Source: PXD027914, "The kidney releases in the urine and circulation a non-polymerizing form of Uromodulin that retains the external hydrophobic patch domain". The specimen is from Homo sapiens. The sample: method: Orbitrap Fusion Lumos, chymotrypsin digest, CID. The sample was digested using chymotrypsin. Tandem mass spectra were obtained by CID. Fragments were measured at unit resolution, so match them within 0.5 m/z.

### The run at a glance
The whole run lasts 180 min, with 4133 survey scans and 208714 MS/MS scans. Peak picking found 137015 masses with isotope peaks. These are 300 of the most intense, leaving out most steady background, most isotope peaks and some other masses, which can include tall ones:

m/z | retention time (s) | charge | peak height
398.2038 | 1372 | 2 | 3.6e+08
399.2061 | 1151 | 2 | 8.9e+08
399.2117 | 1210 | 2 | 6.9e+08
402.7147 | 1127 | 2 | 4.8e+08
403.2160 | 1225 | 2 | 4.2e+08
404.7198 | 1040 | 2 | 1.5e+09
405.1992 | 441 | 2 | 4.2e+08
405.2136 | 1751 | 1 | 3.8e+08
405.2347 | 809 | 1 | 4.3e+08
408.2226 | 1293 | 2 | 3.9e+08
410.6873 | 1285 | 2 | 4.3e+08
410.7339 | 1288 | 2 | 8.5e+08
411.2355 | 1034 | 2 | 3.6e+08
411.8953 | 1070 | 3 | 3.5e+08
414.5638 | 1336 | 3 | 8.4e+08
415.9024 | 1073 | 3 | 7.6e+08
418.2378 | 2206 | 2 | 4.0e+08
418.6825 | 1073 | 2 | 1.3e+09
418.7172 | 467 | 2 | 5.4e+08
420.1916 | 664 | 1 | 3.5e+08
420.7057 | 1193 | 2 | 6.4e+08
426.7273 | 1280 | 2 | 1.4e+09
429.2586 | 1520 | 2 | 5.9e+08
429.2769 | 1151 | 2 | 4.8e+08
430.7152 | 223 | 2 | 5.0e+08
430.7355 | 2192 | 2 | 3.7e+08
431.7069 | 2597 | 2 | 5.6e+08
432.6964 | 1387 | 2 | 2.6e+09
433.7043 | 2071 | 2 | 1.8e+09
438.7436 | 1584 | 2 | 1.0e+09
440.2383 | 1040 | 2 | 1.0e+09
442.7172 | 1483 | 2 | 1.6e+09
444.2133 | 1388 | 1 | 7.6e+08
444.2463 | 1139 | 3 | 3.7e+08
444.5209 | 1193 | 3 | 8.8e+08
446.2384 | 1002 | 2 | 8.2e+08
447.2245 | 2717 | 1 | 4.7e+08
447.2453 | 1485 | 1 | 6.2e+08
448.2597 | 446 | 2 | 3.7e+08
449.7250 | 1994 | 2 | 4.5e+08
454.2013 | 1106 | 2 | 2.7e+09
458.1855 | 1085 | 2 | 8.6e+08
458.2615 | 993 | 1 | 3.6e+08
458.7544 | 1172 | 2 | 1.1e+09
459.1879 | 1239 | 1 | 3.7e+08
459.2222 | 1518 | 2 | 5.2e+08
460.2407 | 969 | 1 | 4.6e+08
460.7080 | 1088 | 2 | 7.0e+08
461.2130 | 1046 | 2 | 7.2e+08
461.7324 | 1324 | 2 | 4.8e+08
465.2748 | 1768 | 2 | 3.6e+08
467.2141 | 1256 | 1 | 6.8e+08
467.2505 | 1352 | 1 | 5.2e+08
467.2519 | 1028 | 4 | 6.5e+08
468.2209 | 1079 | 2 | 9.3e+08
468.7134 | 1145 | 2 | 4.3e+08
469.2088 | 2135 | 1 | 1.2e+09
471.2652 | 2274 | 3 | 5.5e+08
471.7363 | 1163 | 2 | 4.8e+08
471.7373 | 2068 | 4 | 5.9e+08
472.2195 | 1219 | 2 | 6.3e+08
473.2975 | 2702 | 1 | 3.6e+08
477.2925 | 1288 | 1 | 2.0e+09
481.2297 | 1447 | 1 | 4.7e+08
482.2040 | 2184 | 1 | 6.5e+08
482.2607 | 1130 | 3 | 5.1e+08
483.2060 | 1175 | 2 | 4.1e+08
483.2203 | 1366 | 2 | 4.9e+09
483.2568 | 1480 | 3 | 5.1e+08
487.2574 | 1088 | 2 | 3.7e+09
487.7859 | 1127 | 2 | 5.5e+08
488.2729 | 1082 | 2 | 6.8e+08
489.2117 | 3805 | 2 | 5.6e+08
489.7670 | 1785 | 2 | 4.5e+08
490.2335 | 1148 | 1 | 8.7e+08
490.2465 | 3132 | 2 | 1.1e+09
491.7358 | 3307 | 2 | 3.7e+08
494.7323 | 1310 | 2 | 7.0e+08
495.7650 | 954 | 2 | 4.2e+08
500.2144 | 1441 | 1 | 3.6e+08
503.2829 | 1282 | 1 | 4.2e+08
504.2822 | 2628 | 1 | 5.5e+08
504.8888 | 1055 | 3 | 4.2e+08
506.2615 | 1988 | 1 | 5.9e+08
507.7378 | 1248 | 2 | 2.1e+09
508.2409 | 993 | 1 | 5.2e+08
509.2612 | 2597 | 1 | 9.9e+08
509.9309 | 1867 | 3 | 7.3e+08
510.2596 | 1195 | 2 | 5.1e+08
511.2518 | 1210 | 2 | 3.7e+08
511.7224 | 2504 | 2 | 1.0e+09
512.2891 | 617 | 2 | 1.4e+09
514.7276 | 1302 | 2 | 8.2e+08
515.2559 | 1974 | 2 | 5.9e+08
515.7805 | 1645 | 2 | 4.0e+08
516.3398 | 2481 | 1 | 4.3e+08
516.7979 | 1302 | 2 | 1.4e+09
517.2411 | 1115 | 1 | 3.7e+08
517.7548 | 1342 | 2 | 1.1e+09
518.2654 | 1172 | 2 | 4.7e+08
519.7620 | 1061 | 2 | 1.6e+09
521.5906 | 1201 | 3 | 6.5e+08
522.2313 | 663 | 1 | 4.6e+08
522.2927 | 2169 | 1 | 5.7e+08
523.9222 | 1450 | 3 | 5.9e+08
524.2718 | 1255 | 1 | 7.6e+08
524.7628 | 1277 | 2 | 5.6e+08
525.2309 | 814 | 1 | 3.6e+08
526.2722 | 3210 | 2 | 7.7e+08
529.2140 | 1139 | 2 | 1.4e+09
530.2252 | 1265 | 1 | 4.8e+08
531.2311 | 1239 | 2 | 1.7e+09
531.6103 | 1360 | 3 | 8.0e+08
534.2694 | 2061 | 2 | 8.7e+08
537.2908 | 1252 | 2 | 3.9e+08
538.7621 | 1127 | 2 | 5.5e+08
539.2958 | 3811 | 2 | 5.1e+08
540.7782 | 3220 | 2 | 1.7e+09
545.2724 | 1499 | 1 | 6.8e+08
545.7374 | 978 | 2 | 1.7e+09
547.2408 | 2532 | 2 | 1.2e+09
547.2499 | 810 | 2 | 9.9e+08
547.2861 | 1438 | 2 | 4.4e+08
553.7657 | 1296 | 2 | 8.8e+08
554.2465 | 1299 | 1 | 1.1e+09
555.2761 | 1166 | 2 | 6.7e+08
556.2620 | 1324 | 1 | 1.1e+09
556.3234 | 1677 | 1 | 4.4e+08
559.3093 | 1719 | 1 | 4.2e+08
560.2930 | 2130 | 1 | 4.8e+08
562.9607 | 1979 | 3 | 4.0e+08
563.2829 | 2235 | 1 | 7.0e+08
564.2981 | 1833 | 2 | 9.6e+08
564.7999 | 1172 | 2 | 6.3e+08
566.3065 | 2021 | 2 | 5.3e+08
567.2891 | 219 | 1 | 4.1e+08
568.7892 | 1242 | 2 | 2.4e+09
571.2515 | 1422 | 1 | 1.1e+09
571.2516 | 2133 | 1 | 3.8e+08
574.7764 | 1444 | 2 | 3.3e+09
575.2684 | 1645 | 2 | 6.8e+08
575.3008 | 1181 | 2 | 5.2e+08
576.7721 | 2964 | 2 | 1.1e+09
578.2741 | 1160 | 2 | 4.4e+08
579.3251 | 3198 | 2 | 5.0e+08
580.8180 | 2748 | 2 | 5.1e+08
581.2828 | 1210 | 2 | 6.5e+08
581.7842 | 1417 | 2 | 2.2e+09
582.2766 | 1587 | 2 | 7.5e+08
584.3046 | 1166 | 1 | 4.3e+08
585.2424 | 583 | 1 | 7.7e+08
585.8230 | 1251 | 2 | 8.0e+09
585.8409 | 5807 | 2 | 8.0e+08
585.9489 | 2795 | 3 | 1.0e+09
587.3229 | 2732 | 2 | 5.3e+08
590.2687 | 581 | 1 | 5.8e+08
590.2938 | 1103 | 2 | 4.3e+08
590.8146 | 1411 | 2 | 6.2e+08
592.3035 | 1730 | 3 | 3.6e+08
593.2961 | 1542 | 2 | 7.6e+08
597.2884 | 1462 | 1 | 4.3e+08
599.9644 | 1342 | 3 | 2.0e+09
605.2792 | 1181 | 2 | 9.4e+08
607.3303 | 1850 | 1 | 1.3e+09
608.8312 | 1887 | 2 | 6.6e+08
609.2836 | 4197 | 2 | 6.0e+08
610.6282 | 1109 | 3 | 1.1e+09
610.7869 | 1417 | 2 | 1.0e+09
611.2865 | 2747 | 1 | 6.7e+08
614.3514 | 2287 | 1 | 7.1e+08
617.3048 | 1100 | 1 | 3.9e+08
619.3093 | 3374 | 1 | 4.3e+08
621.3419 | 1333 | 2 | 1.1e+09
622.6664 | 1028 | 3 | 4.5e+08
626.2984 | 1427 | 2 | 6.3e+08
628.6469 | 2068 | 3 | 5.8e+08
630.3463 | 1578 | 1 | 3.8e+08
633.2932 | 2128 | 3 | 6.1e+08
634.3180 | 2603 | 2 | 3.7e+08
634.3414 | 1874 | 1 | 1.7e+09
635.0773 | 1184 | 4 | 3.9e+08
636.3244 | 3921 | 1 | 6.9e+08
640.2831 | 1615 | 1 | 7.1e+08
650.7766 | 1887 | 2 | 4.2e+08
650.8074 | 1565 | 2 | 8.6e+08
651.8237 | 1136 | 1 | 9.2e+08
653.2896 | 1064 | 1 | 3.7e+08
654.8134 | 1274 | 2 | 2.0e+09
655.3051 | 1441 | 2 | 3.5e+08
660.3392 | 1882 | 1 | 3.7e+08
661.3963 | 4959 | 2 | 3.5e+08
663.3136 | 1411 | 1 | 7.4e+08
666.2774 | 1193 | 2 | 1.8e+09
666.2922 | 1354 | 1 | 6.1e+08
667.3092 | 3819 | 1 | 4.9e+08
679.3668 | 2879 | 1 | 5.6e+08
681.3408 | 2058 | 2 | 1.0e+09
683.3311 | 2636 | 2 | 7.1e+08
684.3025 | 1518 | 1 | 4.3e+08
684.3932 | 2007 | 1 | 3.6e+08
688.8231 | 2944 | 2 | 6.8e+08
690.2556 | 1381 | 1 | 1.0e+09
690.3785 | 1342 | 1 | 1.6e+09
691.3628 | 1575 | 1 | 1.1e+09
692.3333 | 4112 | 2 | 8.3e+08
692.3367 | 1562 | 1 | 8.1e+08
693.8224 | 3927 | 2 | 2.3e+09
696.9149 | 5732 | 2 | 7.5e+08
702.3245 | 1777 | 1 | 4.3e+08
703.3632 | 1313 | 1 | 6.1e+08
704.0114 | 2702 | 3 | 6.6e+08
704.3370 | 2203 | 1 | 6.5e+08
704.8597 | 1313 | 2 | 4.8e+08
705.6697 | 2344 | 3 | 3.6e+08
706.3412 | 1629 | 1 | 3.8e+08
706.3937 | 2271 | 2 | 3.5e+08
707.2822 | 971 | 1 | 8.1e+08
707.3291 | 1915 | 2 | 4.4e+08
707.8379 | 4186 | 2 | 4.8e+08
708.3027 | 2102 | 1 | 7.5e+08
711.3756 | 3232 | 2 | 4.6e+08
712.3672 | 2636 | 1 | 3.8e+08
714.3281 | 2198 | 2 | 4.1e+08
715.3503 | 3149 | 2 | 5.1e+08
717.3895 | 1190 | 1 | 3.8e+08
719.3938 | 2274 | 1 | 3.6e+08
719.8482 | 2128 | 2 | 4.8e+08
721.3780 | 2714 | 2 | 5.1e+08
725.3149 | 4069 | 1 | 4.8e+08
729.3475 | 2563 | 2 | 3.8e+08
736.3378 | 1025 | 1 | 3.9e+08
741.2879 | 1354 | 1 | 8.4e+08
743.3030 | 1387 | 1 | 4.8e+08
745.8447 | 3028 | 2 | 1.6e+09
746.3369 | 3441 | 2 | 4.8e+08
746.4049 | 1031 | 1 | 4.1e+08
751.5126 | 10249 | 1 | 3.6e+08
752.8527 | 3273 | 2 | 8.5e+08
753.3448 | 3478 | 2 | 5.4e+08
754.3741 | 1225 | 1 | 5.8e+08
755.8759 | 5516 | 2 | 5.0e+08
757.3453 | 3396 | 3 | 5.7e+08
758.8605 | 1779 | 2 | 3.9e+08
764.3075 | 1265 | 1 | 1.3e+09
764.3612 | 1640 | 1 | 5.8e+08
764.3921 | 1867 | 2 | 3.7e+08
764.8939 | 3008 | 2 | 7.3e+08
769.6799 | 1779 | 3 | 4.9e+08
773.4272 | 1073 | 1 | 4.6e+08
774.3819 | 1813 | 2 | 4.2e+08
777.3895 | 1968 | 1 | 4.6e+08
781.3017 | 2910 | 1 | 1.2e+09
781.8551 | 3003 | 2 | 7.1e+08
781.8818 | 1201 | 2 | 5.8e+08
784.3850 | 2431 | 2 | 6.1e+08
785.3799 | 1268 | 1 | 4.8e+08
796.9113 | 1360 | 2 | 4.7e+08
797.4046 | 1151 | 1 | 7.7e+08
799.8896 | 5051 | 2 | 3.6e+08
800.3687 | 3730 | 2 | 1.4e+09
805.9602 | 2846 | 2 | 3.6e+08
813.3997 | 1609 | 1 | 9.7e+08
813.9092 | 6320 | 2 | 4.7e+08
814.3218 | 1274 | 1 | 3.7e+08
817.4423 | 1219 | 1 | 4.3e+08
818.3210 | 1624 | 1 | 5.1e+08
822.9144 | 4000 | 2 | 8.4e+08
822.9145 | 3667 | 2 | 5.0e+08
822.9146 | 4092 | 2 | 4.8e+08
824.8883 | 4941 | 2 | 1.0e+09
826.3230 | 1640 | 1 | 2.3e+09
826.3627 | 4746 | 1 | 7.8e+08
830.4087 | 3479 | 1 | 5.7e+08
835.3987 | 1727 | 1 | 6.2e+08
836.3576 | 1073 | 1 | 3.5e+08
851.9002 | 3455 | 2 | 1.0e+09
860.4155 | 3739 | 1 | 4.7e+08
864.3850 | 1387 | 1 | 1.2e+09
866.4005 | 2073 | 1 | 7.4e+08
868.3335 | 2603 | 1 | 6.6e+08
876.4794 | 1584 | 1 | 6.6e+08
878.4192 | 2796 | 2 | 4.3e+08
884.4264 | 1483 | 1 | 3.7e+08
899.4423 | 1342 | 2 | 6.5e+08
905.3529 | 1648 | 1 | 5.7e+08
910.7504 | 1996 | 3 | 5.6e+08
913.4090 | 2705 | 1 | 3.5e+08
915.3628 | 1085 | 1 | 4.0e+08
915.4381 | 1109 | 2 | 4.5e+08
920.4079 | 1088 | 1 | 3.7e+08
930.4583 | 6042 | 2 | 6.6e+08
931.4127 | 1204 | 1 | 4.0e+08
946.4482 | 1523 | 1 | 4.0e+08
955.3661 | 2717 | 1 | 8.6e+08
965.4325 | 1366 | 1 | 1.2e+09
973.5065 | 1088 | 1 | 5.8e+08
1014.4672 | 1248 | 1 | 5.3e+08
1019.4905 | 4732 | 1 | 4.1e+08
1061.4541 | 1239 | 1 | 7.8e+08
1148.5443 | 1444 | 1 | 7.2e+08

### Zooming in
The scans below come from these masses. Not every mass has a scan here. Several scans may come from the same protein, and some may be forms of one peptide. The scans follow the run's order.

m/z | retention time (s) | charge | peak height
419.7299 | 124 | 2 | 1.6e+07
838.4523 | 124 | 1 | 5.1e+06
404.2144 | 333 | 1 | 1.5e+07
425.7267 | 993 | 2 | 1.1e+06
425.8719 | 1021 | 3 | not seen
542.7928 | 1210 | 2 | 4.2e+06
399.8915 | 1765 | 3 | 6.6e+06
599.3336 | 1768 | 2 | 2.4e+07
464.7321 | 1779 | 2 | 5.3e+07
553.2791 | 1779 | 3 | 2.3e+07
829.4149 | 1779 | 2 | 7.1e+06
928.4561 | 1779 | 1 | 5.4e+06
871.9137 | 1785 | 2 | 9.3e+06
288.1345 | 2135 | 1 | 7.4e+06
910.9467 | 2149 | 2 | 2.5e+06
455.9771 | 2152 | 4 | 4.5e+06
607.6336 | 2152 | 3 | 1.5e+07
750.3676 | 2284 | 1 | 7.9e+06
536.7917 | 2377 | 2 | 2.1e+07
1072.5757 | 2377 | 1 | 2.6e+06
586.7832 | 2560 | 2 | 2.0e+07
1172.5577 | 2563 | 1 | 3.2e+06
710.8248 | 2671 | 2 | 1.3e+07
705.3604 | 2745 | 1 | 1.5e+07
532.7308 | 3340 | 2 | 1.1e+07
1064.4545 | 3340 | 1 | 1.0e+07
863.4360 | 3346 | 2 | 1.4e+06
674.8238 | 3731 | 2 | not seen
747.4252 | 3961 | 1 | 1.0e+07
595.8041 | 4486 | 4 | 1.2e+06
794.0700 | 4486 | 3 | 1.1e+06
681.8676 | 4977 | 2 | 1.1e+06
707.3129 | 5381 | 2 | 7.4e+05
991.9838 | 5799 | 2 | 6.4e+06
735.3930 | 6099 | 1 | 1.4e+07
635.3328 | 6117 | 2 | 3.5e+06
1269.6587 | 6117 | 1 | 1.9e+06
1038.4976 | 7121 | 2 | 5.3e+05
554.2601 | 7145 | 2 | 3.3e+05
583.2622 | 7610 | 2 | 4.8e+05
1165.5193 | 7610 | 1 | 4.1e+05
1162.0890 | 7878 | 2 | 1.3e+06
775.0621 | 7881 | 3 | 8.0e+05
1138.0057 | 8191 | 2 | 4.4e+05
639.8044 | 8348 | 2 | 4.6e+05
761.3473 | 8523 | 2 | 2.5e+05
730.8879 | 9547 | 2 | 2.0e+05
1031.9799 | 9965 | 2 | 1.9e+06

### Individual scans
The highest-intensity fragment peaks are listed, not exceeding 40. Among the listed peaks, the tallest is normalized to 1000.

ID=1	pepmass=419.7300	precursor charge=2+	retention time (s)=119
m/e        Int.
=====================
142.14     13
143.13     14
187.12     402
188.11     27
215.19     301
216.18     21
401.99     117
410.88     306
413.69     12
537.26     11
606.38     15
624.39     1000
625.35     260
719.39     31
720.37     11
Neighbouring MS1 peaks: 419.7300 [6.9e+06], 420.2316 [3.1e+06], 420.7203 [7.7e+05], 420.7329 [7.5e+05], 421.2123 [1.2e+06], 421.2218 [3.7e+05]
Annotation: a2 at 187.12; b2 at 215.19; prec-H2O++ at 410.88; y6-H2O at 606.38; y6 at 624.39; y6 M+1 at 625.35
Rank 1: TISKTSTT (90%)

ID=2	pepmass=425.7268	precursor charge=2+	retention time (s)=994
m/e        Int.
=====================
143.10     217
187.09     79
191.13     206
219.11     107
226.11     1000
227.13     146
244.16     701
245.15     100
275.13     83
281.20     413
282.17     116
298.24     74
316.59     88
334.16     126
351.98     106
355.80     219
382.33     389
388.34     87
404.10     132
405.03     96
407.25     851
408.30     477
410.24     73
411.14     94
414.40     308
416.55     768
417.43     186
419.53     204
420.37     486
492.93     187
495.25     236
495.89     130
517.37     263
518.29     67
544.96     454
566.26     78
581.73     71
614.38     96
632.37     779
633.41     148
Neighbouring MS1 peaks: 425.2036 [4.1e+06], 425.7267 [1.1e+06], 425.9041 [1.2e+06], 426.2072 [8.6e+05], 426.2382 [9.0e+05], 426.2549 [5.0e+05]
Annotation: a2 at 191.13; b2 at 219.11; b3 at 334.16; y6++ at 382.33; y3 at 404.10; prec-H2O++ at 416.55; y4 at 517.37; y4 M+1 at 518.29; y5-H2O at 614.38; y5 at 632.37; y5 M+1 at 633.41
Rank 1: SMDLRTK (98%)

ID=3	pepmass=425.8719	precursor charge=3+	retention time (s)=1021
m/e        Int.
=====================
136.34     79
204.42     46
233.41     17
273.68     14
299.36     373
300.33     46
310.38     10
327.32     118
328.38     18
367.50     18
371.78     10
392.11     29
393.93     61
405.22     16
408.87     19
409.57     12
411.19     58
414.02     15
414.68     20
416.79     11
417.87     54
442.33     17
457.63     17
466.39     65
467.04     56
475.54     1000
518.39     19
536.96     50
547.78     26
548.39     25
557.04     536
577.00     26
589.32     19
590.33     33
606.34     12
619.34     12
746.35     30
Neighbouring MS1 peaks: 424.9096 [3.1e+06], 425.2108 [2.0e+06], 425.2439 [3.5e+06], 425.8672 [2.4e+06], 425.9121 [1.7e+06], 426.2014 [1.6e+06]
Annotation: y2 at 204.42; a2 at 299.36; b2 at 327.32; y8++ at 417.87; y9-H2O++ at 466.39; y9++ at 475.54; b9++ at 536.96; y10++ at 557.04
Rank 1: YYDTNTGKEGK (90%)

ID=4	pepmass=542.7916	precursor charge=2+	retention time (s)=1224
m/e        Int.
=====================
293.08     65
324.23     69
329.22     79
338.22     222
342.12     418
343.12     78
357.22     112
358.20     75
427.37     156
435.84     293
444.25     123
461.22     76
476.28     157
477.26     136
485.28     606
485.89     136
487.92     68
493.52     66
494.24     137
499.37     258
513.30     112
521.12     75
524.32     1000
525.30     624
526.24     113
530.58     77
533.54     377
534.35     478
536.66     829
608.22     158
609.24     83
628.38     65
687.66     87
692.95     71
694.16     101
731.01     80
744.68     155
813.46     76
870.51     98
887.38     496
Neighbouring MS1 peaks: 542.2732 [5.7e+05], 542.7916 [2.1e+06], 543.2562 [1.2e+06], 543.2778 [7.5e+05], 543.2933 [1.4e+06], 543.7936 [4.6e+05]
Annotation: b4 at 329.22; y8++ at 435.84; y9-H2O++ or b9-H2O++ at 476.28; y9++ or b9++ at 485.28; y4 at 513.30; prec-H2O++ at 533.54; y5 at 628.38; y8 at 870.51
Rank 1: DVGGQDKIRP (99%)

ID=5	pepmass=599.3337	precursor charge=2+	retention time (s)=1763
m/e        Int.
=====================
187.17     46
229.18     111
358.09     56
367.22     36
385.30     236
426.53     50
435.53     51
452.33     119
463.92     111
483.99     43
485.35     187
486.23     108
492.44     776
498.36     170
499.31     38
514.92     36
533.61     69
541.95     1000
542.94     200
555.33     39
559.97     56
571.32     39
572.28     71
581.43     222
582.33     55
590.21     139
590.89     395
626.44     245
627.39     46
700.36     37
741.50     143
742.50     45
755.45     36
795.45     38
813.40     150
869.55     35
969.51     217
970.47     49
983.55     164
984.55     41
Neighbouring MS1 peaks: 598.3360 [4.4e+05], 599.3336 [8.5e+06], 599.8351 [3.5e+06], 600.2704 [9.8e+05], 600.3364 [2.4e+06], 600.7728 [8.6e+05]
Compared with scan 4, this peptide measures about 113.08 Da heavier. Shifted by that mass, divided by the ion's charge: scan 4's y4 to 626.44 (y5 here), y5 to 741.50 (y6 here), y8 to 983.55 (y9 here), y8++ to 492.44 (y9++ here).
Annotation: a2 at 187.17; y2 at 229.18; y3-H2O at 367.22; y3 at 385.30; y7++ at 435.53; y8++ at 463.92; b9++ at 485.35; y9++ at 492.44; y4 at 498.36; y4 M+1 at 499.31; y10++ at 541.95; b6-NH3 at 555.33; b6 at 572.28; prec-H2O++ at 590.21; y5 at 626.44; y5 M+1 at 627.39; b7 at 700.36; y6 at 741.50; y6 M+1 at 742.50; b8-H2O at 795.45; b8 at 813.40; y7 at 869.55; b9 at 969.51; b9 M+1 at 970.47; y9 at 983.55; y9 M+1 at 984.55
Rank 1: DVGGQDKIRPL (99%)

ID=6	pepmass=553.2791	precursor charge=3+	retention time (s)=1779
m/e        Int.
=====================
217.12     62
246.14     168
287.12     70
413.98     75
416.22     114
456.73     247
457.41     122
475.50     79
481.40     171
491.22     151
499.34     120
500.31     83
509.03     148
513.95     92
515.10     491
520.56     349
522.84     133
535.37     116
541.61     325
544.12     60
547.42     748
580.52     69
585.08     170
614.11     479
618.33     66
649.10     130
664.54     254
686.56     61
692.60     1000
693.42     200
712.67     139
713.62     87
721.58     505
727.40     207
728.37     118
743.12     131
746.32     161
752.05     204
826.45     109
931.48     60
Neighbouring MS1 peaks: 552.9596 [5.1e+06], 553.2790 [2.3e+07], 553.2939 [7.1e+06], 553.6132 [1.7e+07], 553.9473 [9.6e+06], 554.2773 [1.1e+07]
Annotation: b2 at 217.12; y2 at 287.12; y8++ at 456.73; y13+++ or y4-H2O at 481.40; y4 at 499.34; b10-H2O++ at 513.95; y14+++ at 515.10; b10++ at 522.84; prec-H2O+++ at 547.42; b11++ at 580.52; y11++ or y5 at 614.11; y12++ at 664.54; b13++ at 686.56; y13++ at 721.58; y6 at 727.40; y6 M+1 at 728.37; b14-H2O++ at 743.12; b7 at 746.32; b14++ at 752.05; b9 at 931.48
Rank 1: DTNTGKEGKLDIVMH (99%)

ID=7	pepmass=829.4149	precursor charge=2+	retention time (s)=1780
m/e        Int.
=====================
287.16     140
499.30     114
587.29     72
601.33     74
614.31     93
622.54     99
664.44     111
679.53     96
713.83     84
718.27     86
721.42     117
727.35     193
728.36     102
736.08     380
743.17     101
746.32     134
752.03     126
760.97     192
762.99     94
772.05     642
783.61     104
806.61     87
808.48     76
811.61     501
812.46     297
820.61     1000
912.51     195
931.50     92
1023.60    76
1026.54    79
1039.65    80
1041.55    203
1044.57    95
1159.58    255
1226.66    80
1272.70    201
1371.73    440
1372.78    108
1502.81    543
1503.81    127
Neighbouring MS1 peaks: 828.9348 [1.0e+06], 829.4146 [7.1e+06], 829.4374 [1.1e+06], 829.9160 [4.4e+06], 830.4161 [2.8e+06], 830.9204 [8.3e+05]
The same neutral mass as scan 6, at another charge and at about the same time. Recurring here: scan 6's b7, b9, b14++, y2, y4, y6, y12++ and y13++.
Annotation: y2 at 287.16; y4 at 499.30; y5 at 614.31; y12++ at 664.44; y13++ at 721.42; y6 at 727.35; b7 at 746.32; b14++ at 752.03; y14-H2O++ at 762.99; y14++ at 772.05; prec-H2O++ at 820.61; y8 at 912.51; b9 at 931.50; y9-H2O at 1023.60; b10-H2O at 1026.54; y9 at 1041.55; b10 at 1044.57; b11 at 1159.58; y11 at 1226.66; b12 at 1272.70; b13 at 1371.73; b13 M+1 at 1372.78; b14 at 1502.81; b14 M+1 at 1503.81
Rank 1: DTNTGKEGKLDIVMH (99%)

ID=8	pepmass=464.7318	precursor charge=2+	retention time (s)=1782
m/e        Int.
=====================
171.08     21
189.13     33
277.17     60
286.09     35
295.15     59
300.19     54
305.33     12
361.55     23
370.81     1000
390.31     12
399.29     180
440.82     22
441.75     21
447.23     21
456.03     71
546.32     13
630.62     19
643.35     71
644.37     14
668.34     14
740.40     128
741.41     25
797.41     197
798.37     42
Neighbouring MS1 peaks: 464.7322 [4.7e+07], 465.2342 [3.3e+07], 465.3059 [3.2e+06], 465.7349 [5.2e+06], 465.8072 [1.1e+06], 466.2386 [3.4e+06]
Annotation: b2-H2O at 171.08; b2 at 189.13; b3 at 286.09; y6++ at 370.81; y7++ or b7++ at 399.29; y4 at 546.32; y5 at 643.35; y5 M+1 at 644.37; b6 at 668.34; y6 at 740.40; y6 M+1 at 741.41; y7 or b7 at 797.41
Rank 1: MGPPREEL (99%)

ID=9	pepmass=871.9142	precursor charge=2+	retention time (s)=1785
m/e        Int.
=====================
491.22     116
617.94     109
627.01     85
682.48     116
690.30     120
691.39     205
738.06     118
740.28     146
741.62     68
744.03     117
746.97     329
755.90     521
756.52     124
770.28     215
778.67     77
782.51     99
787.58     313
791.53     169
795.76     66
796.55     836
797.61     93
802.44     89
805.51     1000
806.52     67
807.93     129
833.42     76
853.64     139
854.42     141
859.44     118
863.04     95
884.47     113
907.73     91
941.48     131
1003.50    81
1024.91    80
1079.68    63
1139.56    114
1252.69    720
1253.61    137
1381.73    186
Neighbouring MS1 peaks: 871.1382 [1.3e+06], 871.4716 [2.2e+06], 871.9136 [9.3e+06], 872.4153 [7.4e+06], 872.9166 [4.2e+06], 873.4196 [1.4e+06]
Annotation: y4 at 491.22; b15++ at 627.01; b16++ at 691.39; b9 at 740.28; y16++ at 744.03; b17++ at 755.90; b18-H2O++ at 796.55; y7 at 802.44; b18++ at 805.51; y17++ at 807.93; y8 at 859.44; prec-H2O++ at 863.04; b11 at 884.47; b12 at 941.48; y10 at 1003.50; b14 at 1139.56; b15 at 1252.69; b15 M+1 at 1253.61; b16 at 1381.73
Rank 1: GAQGPKGGSGSGPTIEEVD (99%)

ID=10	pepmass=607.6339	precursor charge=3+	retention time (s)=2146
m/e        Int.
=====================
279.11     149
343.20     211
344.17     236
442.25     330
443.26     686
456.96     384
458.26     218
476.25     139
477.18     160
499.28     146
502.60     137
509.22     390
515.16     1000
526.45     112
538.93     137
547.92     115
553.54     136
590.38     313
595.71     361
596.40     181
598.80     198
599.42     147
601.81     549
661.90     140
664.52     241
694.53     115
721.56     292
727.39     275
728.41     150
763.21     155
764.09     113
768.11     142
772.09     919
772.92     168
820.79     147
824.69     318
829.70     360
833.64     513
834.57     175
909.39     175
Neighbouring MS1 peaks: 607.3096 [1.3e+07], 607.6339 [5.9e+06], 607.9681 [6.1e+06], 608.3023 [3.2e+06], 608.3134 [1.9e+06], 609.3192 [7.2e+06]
Against scan 6, the neutral mass is about 163.06 Da heavier. Shared peaks include scan 6's y4, y6, y8++, y12++, y13++ and y14+++. Shifted by that mass, divided by the ion's charge: that scan's b7 to 909.39 (b8 here), b11++ to 661.90 (b12++ here), b13++ to 768.11 (b14++ here), b14++ to 833.64 (b15++ here).
Annotation: b2 at 279.11; y12+++ at 443.26; y8++ at 456.96; b4-H2O at 476.25; b4-NH3 at 477.18; y4 at 499.28; y14+++ at 515.16; b10-H2O++ at 538.93; b10++ at 547.92; y15+++ at 553.54; prec-H2O+++ at 601.81; b12++ at 661.90; y12++ at 664.52; y13++ at 721.56; y6 at 727.39; y6 M+1 at 728.41; b14++ at 768.11; y14++ at 772.09; y15++ at 829.70; b15++ at 833.64; b8 at 909.39
Rank 1: YDTNTGKEGKLDIVMH (99%)

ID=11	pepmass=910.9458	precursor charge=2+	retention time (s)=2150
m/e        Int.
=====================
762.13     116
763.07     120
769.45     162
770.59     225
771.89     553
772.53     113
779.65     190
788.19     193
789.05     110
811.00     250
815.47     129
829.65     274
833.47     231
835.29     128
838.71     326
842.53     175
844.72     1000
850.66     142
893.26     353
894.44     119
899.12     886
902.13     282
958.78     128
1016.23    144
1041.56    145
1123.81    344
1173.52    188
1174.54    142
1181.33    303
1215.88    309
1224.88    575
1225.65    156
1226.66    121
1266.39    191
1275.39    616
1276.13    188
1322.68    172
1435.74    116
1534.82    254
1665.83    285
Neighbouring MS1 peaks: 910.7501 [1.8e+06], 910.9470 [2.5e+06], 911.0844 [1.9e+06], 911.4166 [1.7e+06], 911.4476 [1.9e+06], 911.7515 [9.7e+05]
Same neutral mass as scan 10, at another charge and at about the same time. Shared peaks include that scan's b15++, y14++ and y15++.
Annotation: y14++ at 771.89; y15++ at 829.65; b15++ at 833.47; prec-H2O++ at 902.13; y9 at 1041.56; b12 at 1322.68; b13 at 1435.74; b14 at 1534.82; b15 at 1665.83
Rank 1: YDTNTGKEGKLDIVMH (99%)

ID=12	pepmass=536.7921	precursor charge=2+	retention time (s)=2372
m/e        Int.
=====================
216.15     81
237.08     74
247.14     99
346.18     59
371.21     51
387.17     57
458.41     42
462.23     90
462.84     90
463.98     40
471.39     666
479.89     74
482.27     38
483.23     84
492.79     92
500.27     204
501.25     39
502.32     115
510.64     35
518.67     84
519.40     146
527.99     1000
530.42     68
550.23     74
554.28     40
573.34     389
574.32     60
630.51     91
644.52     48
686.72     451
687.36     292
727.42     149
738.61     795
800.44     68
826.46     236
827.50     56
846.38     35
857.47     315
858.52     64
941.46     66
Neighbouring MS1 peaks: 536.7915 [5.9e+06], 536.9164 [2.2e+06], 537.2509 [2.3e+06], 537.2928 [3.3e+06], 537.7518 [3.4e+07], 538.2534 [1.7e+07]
Annotation: b2 at 216.15; y2 at 247.14; y3 at 346.18; b4 at 387.17; b9++ at 471.39; y9++ at 479.89; b5-H2O at 482.27; b5-NH3 at 483.23; b5 at 500.27; b5 M+1 at 501.25; y4 at 502.32; prec-H2O++ at 527.99; b6-NH3 at 554.28; y5 at 573.34; y5 M+1 at 574.32; b7 at 727.42; y7 at 800.44; b8 at 826.46; b8 M+1 at 827.50; y8 at 857.47; y8 M+1 at 858.52; b9 at 941.46
Rank 1: NTGNIARVN(deam)L (99%)

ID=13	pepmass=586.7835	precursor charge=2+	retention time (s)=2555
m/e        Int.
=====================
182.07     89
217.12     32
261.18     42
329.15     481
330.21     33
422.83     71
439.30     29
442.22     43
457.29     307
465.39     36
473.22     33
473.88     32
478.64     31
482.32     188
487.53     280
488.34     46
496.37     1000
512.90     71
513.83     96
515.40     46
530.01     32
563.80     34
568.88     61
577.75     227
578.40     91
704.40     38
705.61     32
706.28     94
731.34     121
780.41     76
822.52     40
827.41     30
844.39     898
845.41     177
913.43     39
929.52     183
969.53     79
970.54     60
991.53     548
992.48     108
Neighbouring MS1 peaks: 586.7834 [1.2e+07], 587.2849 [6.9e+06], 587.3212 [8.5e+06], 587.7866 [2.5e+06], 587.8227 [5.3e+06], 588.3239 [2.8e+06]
Annotation: y1 at 182.07; y2 at 329.15; y3 at 442.22; b4 at 473.22; b8++ at 496.37; prec-H2O++ at 577.75; b6 at 731.34; b7-NH3 at 827.41; b7 at 844.39; b7 M+1 at 845.41; b8 at 991.53; b8 M+1 at 992.48
Rank 1: NTRTEEIFY (99%)

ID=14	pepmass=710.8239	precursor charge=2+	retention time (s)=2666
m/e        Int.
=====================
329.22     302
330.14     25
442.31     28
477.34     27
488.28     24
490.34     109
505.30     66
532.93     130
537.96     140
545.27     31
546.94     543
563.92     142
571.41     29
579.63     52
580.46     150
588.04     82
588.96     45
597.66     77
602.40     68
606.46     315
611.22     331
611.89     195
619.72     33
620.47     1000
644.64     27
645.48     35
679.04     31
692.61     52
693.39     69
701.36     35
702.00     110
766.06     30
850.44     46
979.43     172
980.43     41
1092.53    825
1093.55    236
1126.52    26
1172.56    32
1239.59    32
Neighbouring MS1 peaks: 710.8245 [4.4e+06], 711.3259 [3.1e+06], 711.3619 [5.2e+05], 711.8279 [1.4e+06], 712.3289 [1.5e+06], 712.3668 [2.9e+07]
Against scan 13, this peptide measures about 248.08 Da heavier. Recurring here: that scan's y2 and y3. Moved by the same mass: scan 13's b6 to 979.43 (b8 here), b7 to 1092.53 (b9 here), b8 to 1239.59 (b10 here).
Annotation: y2 at 329.22; y3 at 442.31; b8++ at 490.34; b9-H2O++ at 537.96; b9++ at 546.94; y4 at 571.41; b5-H2O at 602.40; b5 or b10++ at 620.47; a6 at 693.39; prec-H2O++ at 702.00; b7 at 850.44; b8 at 979.43; b8 M+1 at 980.43; b9 at 1092.53; b9 M+1 at 1093.55; y9 at 1172.56; b10 at 1239.59
Rank 1: TM(ox)NTRTEEIFY (99%)

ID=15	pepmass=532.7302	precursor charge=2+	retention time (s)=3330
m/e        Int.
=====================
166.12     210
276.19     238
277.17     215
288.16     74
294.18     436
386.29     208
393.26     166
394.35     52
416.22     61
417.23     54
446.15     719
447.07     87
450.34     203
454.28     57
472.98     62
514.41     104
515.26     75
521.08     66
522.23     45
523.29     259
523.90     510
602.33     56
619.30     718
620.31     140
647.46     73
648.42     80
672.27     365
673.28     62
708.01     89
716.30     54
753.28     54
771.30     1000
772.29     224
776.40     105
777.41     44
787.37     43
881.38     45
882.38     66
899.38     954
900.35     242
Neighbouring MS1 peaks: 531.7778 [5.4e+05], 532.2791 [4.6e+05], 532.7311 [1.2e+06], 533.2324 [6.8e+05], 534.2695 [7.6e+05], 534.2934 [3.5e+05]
Annotation: y1 at 166.12; y2-H2O at 276.19; y2 at 294.18; y3 at 393.26; y3 M+1 at 394.35; b4 at 446.15; b4 M+1 at 447.07; prec-H2O++ at 523.90; y5-NH3 at 602.33; y5 at 619.30; y5 M+1 at 620.31; b6 at 672.27; b6 M+1 at 673.28; y6-H2O at 716.30; b7-H2O at 753.28; b7 at 771.30; b7 M+1 at 772.29; b8-H2O at 881.38; b8-NH3 at 882.38; b8 at 899.38; b8 M+1 at 900.35
Rank 1: SQDDPEVQF (99%)

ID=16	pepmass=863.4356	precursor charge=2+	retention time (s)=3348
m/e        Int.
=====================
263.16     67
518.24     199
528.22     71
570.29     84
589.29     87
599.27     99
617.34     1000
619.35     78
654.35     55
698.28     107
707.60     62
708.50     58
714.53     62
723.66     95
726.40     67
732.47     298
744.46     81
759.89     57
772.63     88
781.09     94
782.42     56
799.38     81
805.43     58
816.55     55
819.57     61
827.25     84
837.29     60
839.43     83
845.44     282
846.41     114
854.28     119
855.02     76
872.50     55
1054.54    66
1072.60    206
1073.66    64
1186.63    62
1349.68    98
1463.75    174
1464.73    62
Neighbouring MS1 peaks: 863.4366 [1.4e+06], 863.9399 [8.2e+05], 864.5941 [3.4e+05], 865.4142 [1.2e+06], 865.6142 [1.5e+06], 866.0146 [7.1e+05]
Annotation: y2 at 263.16; a5 at 617.34; y5 at 654.35; b6-H2O at 726.40; b12++ at 732.47; b6 at 744.46; b13++ at 781.09; y13++ at 799.38; y7-NH3 at 837.29; b7 at 872.50; b9-H2O at 1054.54; b9 at 1072.60; b9 M+1 at 1073.66; b10 at 1186.63; b11 at 1349.68; b12 at 1463.75; b12 M+1 at 1464.73
Rank 1: KMQEKVQSINYNPF (99%)

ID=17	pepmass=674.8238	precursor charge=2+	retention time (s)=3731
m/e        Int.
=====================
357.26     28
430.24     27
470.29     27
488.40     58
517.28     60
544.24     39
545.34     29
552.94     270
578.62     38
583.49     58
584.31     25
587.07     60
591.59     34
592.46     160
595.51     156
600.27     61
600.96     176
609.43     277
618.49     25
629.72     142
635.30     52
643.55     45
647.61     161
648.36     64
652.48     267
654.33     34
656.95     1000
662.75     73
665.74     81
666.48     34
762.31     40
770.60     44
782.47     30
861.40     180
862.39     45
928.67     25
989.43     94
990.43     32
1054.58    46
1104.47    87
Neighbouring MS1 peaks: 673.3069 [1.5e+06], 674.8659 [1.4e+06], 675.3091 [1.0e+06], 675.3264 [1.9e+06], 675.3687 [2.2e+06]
Annotation: y4-H2O at 470.29; y4 at 488.40; b10++ at 552.94; y11++ or b11++ at 609.43; b6 at 648.36; prec-H2O++ at 665.74; b7 at 762.31; b8 at 861.40; b8 M+1 at 862.39; b9 at 989.43; b9 M+1 at 990.43; b10 at 1104.47
Rank 1: MGDKSENVQDLL (99%)

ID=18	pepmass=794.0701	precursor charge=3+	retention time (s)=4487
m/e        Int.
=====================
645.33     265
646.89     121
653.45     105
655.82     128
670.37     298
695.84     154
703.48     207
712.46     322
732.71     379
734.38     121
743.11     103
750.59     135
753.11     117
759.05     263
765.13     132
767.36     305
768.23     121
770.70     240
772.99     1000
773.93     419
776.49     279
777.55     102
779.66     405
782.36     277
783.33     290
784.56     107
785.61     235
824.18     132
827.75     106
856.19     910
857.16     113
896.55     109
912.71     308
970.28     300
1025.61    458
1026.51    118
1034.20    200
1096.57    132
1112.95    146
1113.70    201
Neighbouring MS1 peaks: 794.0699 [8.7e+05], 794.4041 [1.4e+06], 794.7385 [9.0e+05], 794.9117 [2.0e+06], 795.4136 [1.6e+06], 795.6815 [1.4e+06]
Annotation: b6 at 670.37; y20+++ at 732.71; b14++ at 743.11; y14++ at 750.59; b7 at 767.36; b7 M+1 at 768.23; y7 at 783.33; y16++ at 856.19; y8 at 896.55; y17++ at 912.71; y18++ at 970.28; y9 at 1025.61; y9 M+1 at 1026.51; y19++ at 1034.20; y10 at 1096.57; b21++ at 1112.95
Rank 1: ANKQDLPNAM(ox)NAAEITDKLGLH (98%)

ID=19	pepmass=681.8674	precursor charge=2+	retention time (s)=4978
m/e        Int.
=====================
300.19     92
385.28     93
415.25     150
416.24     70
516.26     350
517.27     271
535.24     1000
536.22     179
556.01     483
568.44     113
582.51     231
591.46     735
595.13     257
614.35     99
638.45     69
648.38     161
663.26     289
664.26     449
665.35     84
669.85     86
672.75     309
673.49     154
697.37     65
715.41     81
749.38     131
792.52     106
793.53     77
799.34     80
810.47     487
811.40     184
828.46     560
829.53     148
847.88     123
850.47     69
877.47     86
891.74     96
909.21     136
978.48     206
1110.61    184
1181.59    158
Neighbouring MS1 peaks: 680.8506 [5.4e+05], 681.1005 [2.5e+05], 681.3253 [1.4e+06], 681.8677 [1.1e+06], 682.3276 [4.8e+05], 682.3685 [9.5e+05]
Annotation: b4 at 385.28; y5 at 535.24; y5 M+1 at 536.22; b6 at 614.35; y6 at 648.38; prec-H2O++ at 672.75; b7-H2O at 697.37; b7 at 715.41; y7 at 749.38; b8-H2O at 810.47; b8 at 828.46; b8 M+1 at 829.53; y8 at 877.47; y9 at 978.48; b11 at 1110.61; b12 at 1181.59
Rank 1: TIAVTQTLPNAAY (99%)

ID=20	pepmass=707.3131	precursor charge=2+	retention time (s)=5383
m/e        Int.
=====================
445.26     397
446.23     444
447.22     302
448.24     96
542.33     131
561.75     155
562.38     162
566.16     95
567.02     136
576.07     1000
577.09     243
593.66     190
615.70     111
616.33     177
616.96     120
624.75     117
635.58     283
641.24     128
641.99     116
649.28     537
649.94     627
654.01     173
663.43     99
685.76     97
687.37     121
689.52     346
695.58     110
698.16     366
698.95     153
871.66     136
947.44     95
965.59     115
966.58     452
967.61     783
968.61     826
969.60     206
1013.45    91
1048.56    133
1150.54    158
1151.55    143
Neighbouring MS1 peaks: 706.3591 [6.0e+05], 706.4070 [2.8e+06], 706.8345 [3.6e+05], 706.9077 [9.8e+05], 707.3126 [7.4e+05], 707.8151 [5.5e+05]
Annotation: no ion series assigned
Rank 1: none found

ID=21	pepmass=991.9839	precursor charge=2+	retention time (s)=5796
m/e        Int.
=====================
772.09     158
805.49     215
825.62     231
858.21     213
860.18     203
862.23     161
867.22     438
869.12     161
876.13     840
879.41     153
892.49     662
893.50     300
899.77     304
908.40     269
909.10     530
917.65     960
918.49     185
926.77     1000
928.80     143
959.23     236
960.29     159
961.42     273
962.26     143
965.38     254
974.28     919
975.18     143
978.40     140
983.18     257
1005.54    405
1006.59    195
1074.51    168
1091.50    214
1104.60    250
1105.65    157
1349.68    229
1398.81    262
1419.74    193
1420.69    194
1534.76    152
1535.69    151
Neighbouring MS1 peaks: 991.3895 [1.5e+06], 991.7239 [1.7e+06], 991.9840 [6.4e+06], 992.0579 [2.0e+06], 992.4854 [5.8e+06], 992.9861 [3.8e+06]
Annotation: y7 at 805.49; b16++ at 825.62; b9-NH3 at 862.23; b17++ at 876.13; b9 at 879.41; y8 at 892.49; y8 M+1 at 893.50; b18++ at 926.77; b10-NH3 at 961.42; b10-NH3 M+1 at 962.26; b10 at 978.40; prec-H2O++ at 983.18; y9 at 1005.54; y9 M+1 at 1006.59; b11-NH3 at 1074.51; b11 at 1091.50; y10 at 1104.60; y10 M+1 at 1105.65; y12 at 1349.68; b14 at 1419.74; b14 M+1 at 1420.69; b15 at 1534.76; b15 M+1 at 1535.69
Rank 1: STEASTGNMVISKLN(deam)DTTL (95%)

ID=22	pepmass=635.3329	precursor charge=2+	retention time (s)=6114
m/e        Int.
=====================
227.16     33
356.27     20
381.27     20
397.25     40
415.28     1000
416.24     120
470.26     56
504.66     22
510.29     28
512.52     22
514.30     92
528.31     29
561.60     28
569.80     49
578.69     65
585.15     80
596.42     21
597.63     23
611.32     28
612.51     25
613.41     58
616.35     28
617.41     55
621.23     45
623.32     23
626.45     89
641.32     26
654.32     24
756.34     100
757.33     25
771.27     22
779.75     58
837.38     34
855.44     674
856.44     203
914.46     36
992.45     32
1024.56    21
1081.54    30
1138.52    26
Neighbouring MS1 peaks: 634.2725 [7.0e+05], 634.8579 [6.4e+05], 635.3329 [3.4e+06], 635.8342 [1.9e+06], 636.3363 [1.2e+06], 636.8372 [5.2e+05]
Annotation: b2 at 227.16; b3 at 356.27; y4-H2O at 397.25; y4 at 415.28; y4 M+1 at 416.24; y5 at 514.30; y6-H2O at 611.32; a6 at 613.41; b6-H2O at 623.32; prec-H2O++ at 626.45; b6 at 641.32; b7 at 756.34; b7 M+1 at 757.33; b8-H2O at 837.38; b8 at 855.44; b8 M+1 at 856.44; y9 at 914.46; b10 at 1081.54
Rank 1: LIEEGVDVPEGL (90%); or DLGEVELVEPGL (5%)
More than one sequence is compatible with the scan.

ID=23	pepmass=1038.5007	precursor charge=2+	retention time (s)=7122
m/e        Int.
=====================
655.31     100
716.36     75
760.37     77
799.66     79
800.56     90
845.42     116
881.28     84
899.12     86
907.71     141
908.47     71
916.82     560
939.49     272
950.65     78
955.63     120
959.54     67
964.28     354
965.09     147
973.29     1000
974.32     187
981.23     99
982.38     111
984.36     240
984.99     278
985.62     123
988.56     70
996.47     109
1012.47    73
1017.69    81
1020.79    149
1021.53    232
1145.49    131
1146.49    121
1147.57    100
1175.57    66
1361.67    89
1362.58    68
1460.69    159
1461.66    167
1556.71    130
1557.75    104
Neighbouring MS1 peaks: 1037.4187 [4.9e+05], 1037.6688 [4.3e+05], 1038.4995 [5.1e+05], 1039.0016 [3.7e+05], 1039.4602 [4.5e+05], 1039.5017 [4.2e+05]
Annotation: b6 at 716.36; b7 at 845.42; b18++ at 916.82; b9-H2O at 955.63; b9 at 973.29; b9 M+1 at 974.32; y19++ at 981.23; b11 at 1175.57; b13 at 1361.67; b13 M+1 at 1362.58; b14 at 1460.69; b14 M+1 at 1461.66
Rank 1: DSRFPLEGASDADVGENALL (90%)

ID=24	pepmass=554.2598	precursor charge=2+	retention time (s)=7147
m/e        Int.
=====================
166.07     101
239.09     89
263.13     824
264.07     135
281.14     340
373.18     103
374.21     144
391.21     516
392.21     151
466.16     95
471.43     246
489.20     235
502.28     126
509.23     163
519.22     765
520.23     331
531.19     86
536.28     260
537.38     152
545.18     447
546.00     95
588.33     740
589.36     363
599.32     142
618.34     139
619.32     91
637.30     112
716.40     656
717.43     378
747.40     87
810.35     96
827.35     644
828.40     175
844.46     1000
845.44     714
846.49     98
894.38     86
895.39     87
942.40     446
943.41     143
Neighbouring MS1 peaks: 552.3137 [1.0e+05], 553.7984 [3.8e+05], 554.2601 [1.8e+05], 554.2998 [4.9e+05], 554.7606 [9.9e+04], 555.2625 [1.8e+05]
Annotation: y1 at 166.07; y2-H2O at 263.13; y2 at 281.14; y4 at 509.23; prec-H2O++ at 545.18; b5 at 599.32; y5 at 637.30; b7-NH3 at 810.35; b7 at 827.35; b7 M+1 at 828.40; y7 at 894.38; b8 at 942.40; b8 M+1 at 943.41
Rank 1: NVAWQDIDF (99%)

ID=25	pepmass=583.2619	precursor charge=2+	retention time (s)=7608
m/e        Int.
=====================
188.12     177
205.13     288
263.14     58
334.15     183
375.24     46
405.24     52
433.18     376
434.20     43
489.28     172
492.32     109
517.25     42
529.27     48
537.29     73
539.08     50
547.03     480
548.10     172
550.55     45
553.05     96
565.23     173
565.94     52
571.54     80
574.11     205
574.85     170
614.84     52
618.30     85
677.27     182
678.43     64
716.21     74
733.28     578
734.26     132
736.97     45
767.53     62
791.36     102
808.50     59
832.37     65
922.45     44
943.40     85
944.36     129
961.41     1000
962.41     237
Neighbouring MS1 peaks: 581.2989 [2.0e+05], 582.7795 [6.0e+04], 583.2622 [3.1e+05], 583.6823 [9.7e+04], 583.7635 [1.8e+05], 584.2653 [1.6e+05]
Annotation: y1 at 205.13; b2 at 263.14; b3 at 334.15; y3 at 375.24; a4 at 405.24; b4 at 433.18; b4 M+1 at 434.20; y4 at 489.28; prec-H2O++ at 574.11; y5 at 618.30; b6 at 677.27; b6 M+1 at 678.43; y6-NH3 at 716.21; y6 at 733.28; y6 M+1 at 734.26; b7 at 791.36; y7 at 832.37; b9-H2O at 943.40; b9-NH3 at 944.36; b9 at 961.41; b9 M+1 at 962.41
Rank 1: DFAVDENGLW (99%)

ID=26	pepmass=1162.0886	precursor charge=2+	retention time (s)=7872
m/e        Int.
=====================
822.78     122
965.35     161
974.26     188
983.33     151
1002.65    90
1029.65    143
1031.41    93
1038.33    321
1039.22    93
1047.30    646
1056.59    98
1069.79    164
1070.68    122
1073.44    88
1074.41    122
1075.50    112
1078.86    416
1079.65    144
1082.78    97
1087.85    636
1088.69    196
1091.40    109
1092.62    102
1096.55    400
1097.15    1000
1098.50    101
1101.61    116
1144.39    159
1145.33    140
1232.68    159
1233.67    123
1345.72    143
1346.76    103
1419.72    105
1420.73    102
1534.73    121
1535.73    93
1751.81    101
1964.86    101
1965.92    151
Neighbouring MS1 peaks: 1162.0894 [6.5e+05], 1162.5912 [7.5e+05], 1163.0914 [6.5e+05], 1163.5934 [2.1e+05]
Compared with scan 21, the neutral mass is about 340.21 Da heavier. The peaks in common include that scan's b11, b14 and b15. Shifted by that mass, divided by the ion's charge: scan 21's b18++ to 1096.55 (b21++ here), y8 to 1232.68 (y11 here), y9 to 1345.72 (y12 here).
Annotation: b20++ at 1047.30; b11-H2O at 1073.44; b11-NH3 at 1074.41; b11 at 1091.40; b21++ at 1096.55; y11 at 1232.68; y11 M+1 at 1233.67; y12 at 1345.72; y12 M+1 at 1346.76; b14 at 1419.72; b14 M+1 at 1420.73; b15 at 1534.73; b15 M+1 at 1535.73; b19 at 1964.86; b19 M+1 at 1965.92
Rank 1: STEASTGNMVISKLN(deam)DTTLQVL (85%)

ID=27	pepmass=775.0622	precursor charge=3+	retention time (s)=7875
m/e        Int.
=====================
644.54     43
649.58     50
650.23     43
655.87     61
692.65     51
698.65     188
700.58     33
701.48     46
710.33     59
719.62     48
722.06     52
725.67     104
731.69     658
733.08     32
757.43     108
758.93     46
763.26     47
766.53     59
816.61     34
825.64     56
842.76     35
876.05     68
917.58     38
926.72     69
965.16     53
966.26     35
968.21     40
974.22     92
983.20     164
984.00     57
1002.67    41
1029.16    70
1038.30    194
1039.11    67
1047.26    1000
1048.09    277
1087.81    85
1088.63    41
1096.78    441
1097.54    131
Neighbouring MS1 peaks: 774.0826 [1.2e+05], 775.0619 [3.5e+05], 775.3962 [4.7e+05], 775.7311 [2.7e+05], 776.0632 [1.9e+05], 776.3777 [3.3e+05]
Annotation: b17++ at 876.05; y18++ at 968.21; b19-H2O++ at 974.22; b19++ at 983.20; b20-H2O++ at 1038.30; b20++ at 1047.26; b21-H2O++ at 1087.81; b21++ at 1096.78
Rank 1: STEASTGNMVISKLN(deam)DTTLQVL (55%); or STEASTGN(deam)MVISKLNDTTLQVL (25%)
The fragments leave the site open.

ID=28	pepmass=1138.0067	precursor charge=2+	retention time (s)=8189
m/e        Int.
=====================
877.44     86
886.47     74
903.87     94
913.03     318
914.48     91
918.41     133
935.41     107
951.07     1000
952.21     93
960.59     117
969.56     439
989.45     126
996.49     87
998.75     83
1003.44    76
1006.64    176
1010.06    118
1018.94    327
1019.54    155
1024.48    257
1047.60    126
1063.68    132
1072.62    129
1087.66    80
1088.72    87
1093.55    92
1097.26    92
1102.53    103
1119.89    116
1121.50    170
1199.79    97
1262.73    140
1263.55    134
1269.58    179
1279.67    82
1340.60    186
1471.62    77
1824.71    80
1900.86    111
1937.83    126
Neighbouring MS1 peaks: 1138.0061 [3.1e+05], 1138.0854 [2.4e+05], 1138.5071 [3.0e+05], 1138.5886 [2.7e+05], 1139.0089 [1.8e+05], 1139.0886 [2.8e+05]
Annotation: b8-NH3 at 918.41; b8 at 935.41; b9-NH3 at 989.45; y9 at 996.49; b9 at 1006.64; a10 at 1093.55; b10 at 1121.50; y12 at 1269.58; b12 at 1279.67; y13 at 1340.60; y14 at 1471.62; b17 at 1824.71; b18 at 1937.83
Rank 1: NAYIDNLMADGTC(cam)QDAAIVGY (90%)

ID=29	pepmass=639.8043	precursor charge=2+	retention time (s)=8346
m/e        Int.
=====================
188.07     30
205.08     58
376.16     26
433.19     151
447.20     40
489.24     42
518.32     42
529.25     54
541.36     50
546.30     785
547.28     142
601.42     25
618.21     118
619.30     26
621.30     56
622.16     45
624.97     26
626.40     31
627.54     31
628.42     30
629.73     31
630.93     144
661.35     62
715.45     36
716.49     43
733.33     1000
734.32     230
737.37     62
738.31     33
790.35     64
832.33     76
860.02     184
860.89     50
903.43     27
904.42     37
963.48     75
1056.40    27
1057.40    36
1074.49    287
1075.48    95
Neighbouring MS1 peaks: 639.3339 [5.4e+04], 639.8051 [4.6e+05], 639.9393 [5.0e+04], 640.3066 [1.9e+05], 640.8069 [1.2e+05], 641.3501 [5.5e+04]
Against scan 25, the neutral mass is about 113.08 Da heavier. The peaks in common include scan 25's y1, y4, y5, y6 and y7. Shifted by that mass: that scan's b2 to 376.16 (b3 here), b3 to 447.20 (b4 here), b4 to 546.30 (b5 here), b6 to 790.35 (b7 here), b7 to 904.42 (b8 here).
Annotation: y1-NH3 at 188.07; y1 at 205.08; b3 at 376.16; b4 at 447.20; y4 at 489.24; a5 at 518.32; b5 at 546.30; b5 M+1 at 547.28; y5 at 618.21; y5 M+1 at 619.30; prec-H2O++ at 630.93; b6 at 661.35; y6 at 733.33; y6 M+1 at 734.32; b7 at 790.35; y7 at 832.33; y8 at 903.43; b8 at 904.42; b10-H2O at 1056.40; b10-NH3 at 1057.40; b10 at 1074.49; b10 M+1 at 1075.48
Rank 1: IDFAVDENGLW (99%)

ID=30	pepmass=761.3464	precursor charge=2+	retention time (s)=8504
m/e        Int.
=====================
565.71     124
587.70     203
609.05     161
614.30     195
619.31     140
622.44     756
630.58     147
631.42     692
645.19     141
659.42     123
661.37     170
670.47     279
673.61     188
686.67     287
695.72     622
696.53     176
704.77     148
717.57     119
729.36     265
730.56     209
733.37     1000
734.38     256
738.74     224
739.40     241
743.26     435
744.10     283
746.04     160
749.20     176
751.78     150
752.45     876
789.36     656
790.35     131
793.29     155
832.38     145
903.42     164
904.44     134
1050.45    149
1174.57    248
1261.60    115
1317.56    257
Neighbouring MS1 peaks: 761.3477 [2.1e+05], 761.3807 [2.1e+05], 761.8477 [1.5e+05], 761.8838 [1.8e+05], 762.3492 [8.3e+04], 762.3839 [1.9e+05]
Compared with scan 29, this peptide measures about 243.08 Da heavier. The peaks in common include scan 29's y6, y7 and y8. Moved by the same mass: that scan's b3 to 619.31 (b5 here), b5 to 789.36 (b7 here), b10 to 1317.56 (b12 here).
Annotation: b5 at 619.31; y6 at 733.37; y6 M+1 at 734.38; prec-H2O++ at 752.45; b7 at 789.36; b7 M+1 at 790.35; y7 at 832.38; y8 at 903.42; y9 at 1050.45; y11-NH3 at 1261.60; b12 at 1317.56
Rank 1: QDIDFAVDENGLW (98%)

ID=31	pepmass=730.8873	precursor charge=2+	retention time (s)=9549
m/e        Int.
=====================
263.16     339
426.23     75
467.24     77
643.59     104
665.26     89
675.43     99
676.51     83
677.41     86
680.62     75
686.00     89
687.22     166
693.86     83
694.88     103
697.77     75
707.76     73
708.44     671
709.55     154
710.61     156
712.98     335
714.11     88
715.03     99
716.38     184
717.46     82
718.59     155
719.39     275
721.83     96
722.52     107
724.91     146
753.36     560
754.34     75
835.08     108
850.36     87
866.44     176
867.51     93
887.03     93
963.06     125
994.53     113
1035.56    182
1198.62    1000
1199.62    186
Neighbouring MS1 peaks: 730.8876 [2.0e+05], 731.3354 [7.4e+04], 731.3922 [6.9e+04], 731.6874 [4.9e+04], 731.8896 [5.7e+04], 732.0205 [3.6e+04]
Annotation: y2 at 263.16; y3 at 426.23; b4 at 467.24; y11++ at 675.43; b6 at 708.44; b6 M+1 at 709.55; prec-H2O++ at 721.83; y6 at 753.36; y6 M+1 at 754.34; y7 at 866.44; y7 M+1 at 867.51; y8 at 994.53; b9 at 1035.56; b10 at 1198.62; b10 M+1 at 1199.62
Rank 1: (pyro)-QLEIKIPETYPF (99%)

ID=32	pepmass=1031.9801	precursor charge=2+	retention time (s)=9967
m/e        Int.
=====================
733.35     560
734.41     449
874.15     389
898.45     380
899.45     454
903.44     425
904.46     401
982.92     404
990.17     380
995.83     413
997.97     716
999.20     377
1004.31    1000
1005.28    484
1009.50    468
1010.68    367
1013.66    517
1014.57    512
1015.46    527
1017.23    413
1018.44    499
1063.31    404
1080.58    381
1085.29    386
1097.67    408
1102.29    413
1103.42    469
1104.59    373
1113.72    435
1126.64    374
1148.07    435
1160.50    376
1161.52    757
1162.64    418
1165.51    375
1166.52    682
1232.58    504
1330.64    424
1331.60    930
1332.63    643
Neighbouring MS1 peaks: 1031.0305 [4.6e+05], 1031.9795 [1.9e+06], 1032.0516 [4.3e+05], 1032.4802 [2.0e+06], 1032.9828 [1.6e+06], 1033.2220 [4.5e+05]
Compared with scan 30, this peptide measures about 541.27 Da heavier. The peaks in common include scan 30's y6 and y8. Moved by the same mass: scan 30's b5 to 1160.50 (b10 here), b7 to 1330.64 (b12 here).
Annotation: y6 at 733.35; b8 at 898.45; y8 at 903.44; b10 at 1160.50; y10 at 1165.51; b12 at 1330.64
Rank 1: ANVAWQDIDFAVDENGLW (60%)

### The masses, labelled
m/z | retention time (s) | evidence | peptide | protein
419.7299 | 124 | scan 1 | TISKTSTT | -
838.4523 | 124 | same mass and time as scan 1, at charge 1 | TISKTSTT | -
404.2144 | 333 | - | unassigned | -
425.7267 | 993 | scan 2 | SMDLRTK | PFN1
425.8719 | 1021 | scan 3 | YYDTNTGKEGK | OLFM4
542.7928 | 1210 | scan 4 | DVGGQDKIRP | ARF1 (or a close relative)
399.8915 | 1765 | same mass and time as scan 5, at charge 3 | DVGGQDKIRPL | ARF1 (or a close relative)
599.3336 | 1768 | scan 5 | DVGGQDKIRPL | ARF1 (or a close relative)
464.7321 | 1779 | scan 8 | MGPPREEL | -
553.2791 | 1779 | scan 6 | DTNTGKEGKLDIVMH | OLFM4
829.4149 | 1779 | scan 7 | DTNTGKEGKLDIVMH | OLFM4
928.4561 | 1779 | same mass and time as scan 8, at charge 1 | MGPPREEL | -
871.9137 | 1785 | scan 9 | GAQGPKGGSGSGPTIEEVD | HSPA1A
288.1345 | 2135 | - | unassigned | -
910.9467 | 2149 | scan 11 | YDTNTGKEGKLDIVMH | OLFM4
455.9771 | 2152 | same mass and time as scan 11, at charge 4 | YDTNTGKEGKLDIVMH | OLFM4
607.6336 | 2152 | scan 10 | YDTNTGKEGKLDIVMH | OLFM4
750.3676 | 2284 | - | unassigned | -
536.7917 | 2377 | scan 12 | NTGNIARVN(deam)L | OLFM4
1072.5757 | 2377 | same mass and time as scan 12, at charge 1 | NTGNIARVN(deam)L | OLFM4
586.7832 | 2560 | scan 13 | NTRTEEIFY | OLFM4
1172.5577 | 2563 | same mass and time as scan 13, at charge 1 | NTRTEEIFY | OLFM4
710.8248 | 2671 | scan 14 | TM(ox)NTRTEEIFY | OLFM4
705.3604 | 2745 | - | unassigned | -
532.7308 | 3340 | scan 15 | SQDDPEVQF | -
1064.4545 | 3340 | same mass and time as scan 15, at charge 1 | SQDDPEVQF | -
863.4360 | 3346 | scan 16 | KMQEKVQSINYNPF | OLFM4
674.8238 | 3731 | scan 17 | MGDKSENVQDLL | HSPA1A
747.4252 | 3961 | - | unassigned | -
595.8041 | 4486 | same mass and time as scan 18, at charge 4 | ANKQDLPNAM(ox)NAAEITDKLGLH | ARF1 (or a close relative)
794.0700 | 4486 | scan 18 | ANKQDLPNAM(ox)NAAEITDKLGLH | ARF1 (or a close relative)
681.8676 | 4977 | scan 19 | TIAVTQTLPNAAY | OLFM4
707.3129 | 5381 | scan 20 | unassigned | -
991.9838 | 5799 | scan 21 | STEASTGNMVISKLN(deam)DTTL | OLFM4
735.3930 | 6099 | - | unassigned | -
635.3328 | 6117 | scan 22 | LIEEGVDVPEGL | -
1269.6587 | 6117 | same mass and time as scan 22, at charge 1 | LIEEGVDVPEGL | -
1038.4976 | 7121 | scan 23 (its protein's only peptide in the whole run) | DSRFPLEGASDADVGENALL | PCDHA10 (rests on one peptide)
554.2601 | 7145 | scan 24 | NVAWQDIDF | OLFM4
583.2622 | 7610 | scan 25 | DFAVDENGLW | OLFM4 (or a close relative)
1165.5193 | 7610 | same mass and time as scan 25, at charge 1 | DFAVDENGLW | OLFM4 (or a close relative)
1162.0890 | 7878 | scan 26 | STEASTGNMVISKLN(deam)DTTLQVL | OLFM4
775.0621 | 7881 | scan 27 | STEASTGNMVISKLN(deam)DTTLQVL (uncertain) | OLFM4, if the peptide is right
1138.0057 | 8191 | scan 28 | NAYIDNLMADGTC(cam)QDAAIVGY | PFN1
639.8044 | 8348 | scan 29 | IDFAVDENGLW | OLFM4
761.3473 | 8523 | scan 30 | QDIDFAVDENGLW | OLFM4
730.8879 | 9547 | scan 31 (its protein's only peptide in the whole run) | (pyro)-QLEIKIPETYPF | UBE2K (rests on one peptide)
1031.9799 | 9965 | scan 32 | ANVAWQDIDFAVDENGLW (uncertain) | OLFM4, if the peptide is right

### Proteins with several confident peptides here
- Scans 2 and 28: 2 peptides of Profilin-1 (PFN1, P07737). These scans cover residues 5-25 and 85-91 of its 140 residues.
- Scans 3, 6, 7, 10, 11, 12, 13, 14, 16, 19, 21, 24, 25, 26, 29 and 30: 14 peptides of Olfactomedin-4 (OLFM4, Q6UX06). These scans cover residues 344-353, 357-369, 377-393, 397-418 and 445-486 of its 510 residues. 1 of the peptides could also come from a close relative. Scans 27 and 32 may belong here too.
- Scans 4, 5 and 18: 3 peptides of ADP-ribosylation factor 1 (ARF1, P84077). These scans cover residues 67-77 and 125-146 of its 181 residues. Each could also come from a close relative.
- Scans 9 and 17: 2 peptides of Heat shock 70 kDa protein 1A (HSPA1A, P0DMV8). These scans cover residues 381-392 and 623-641 of its 641 residues.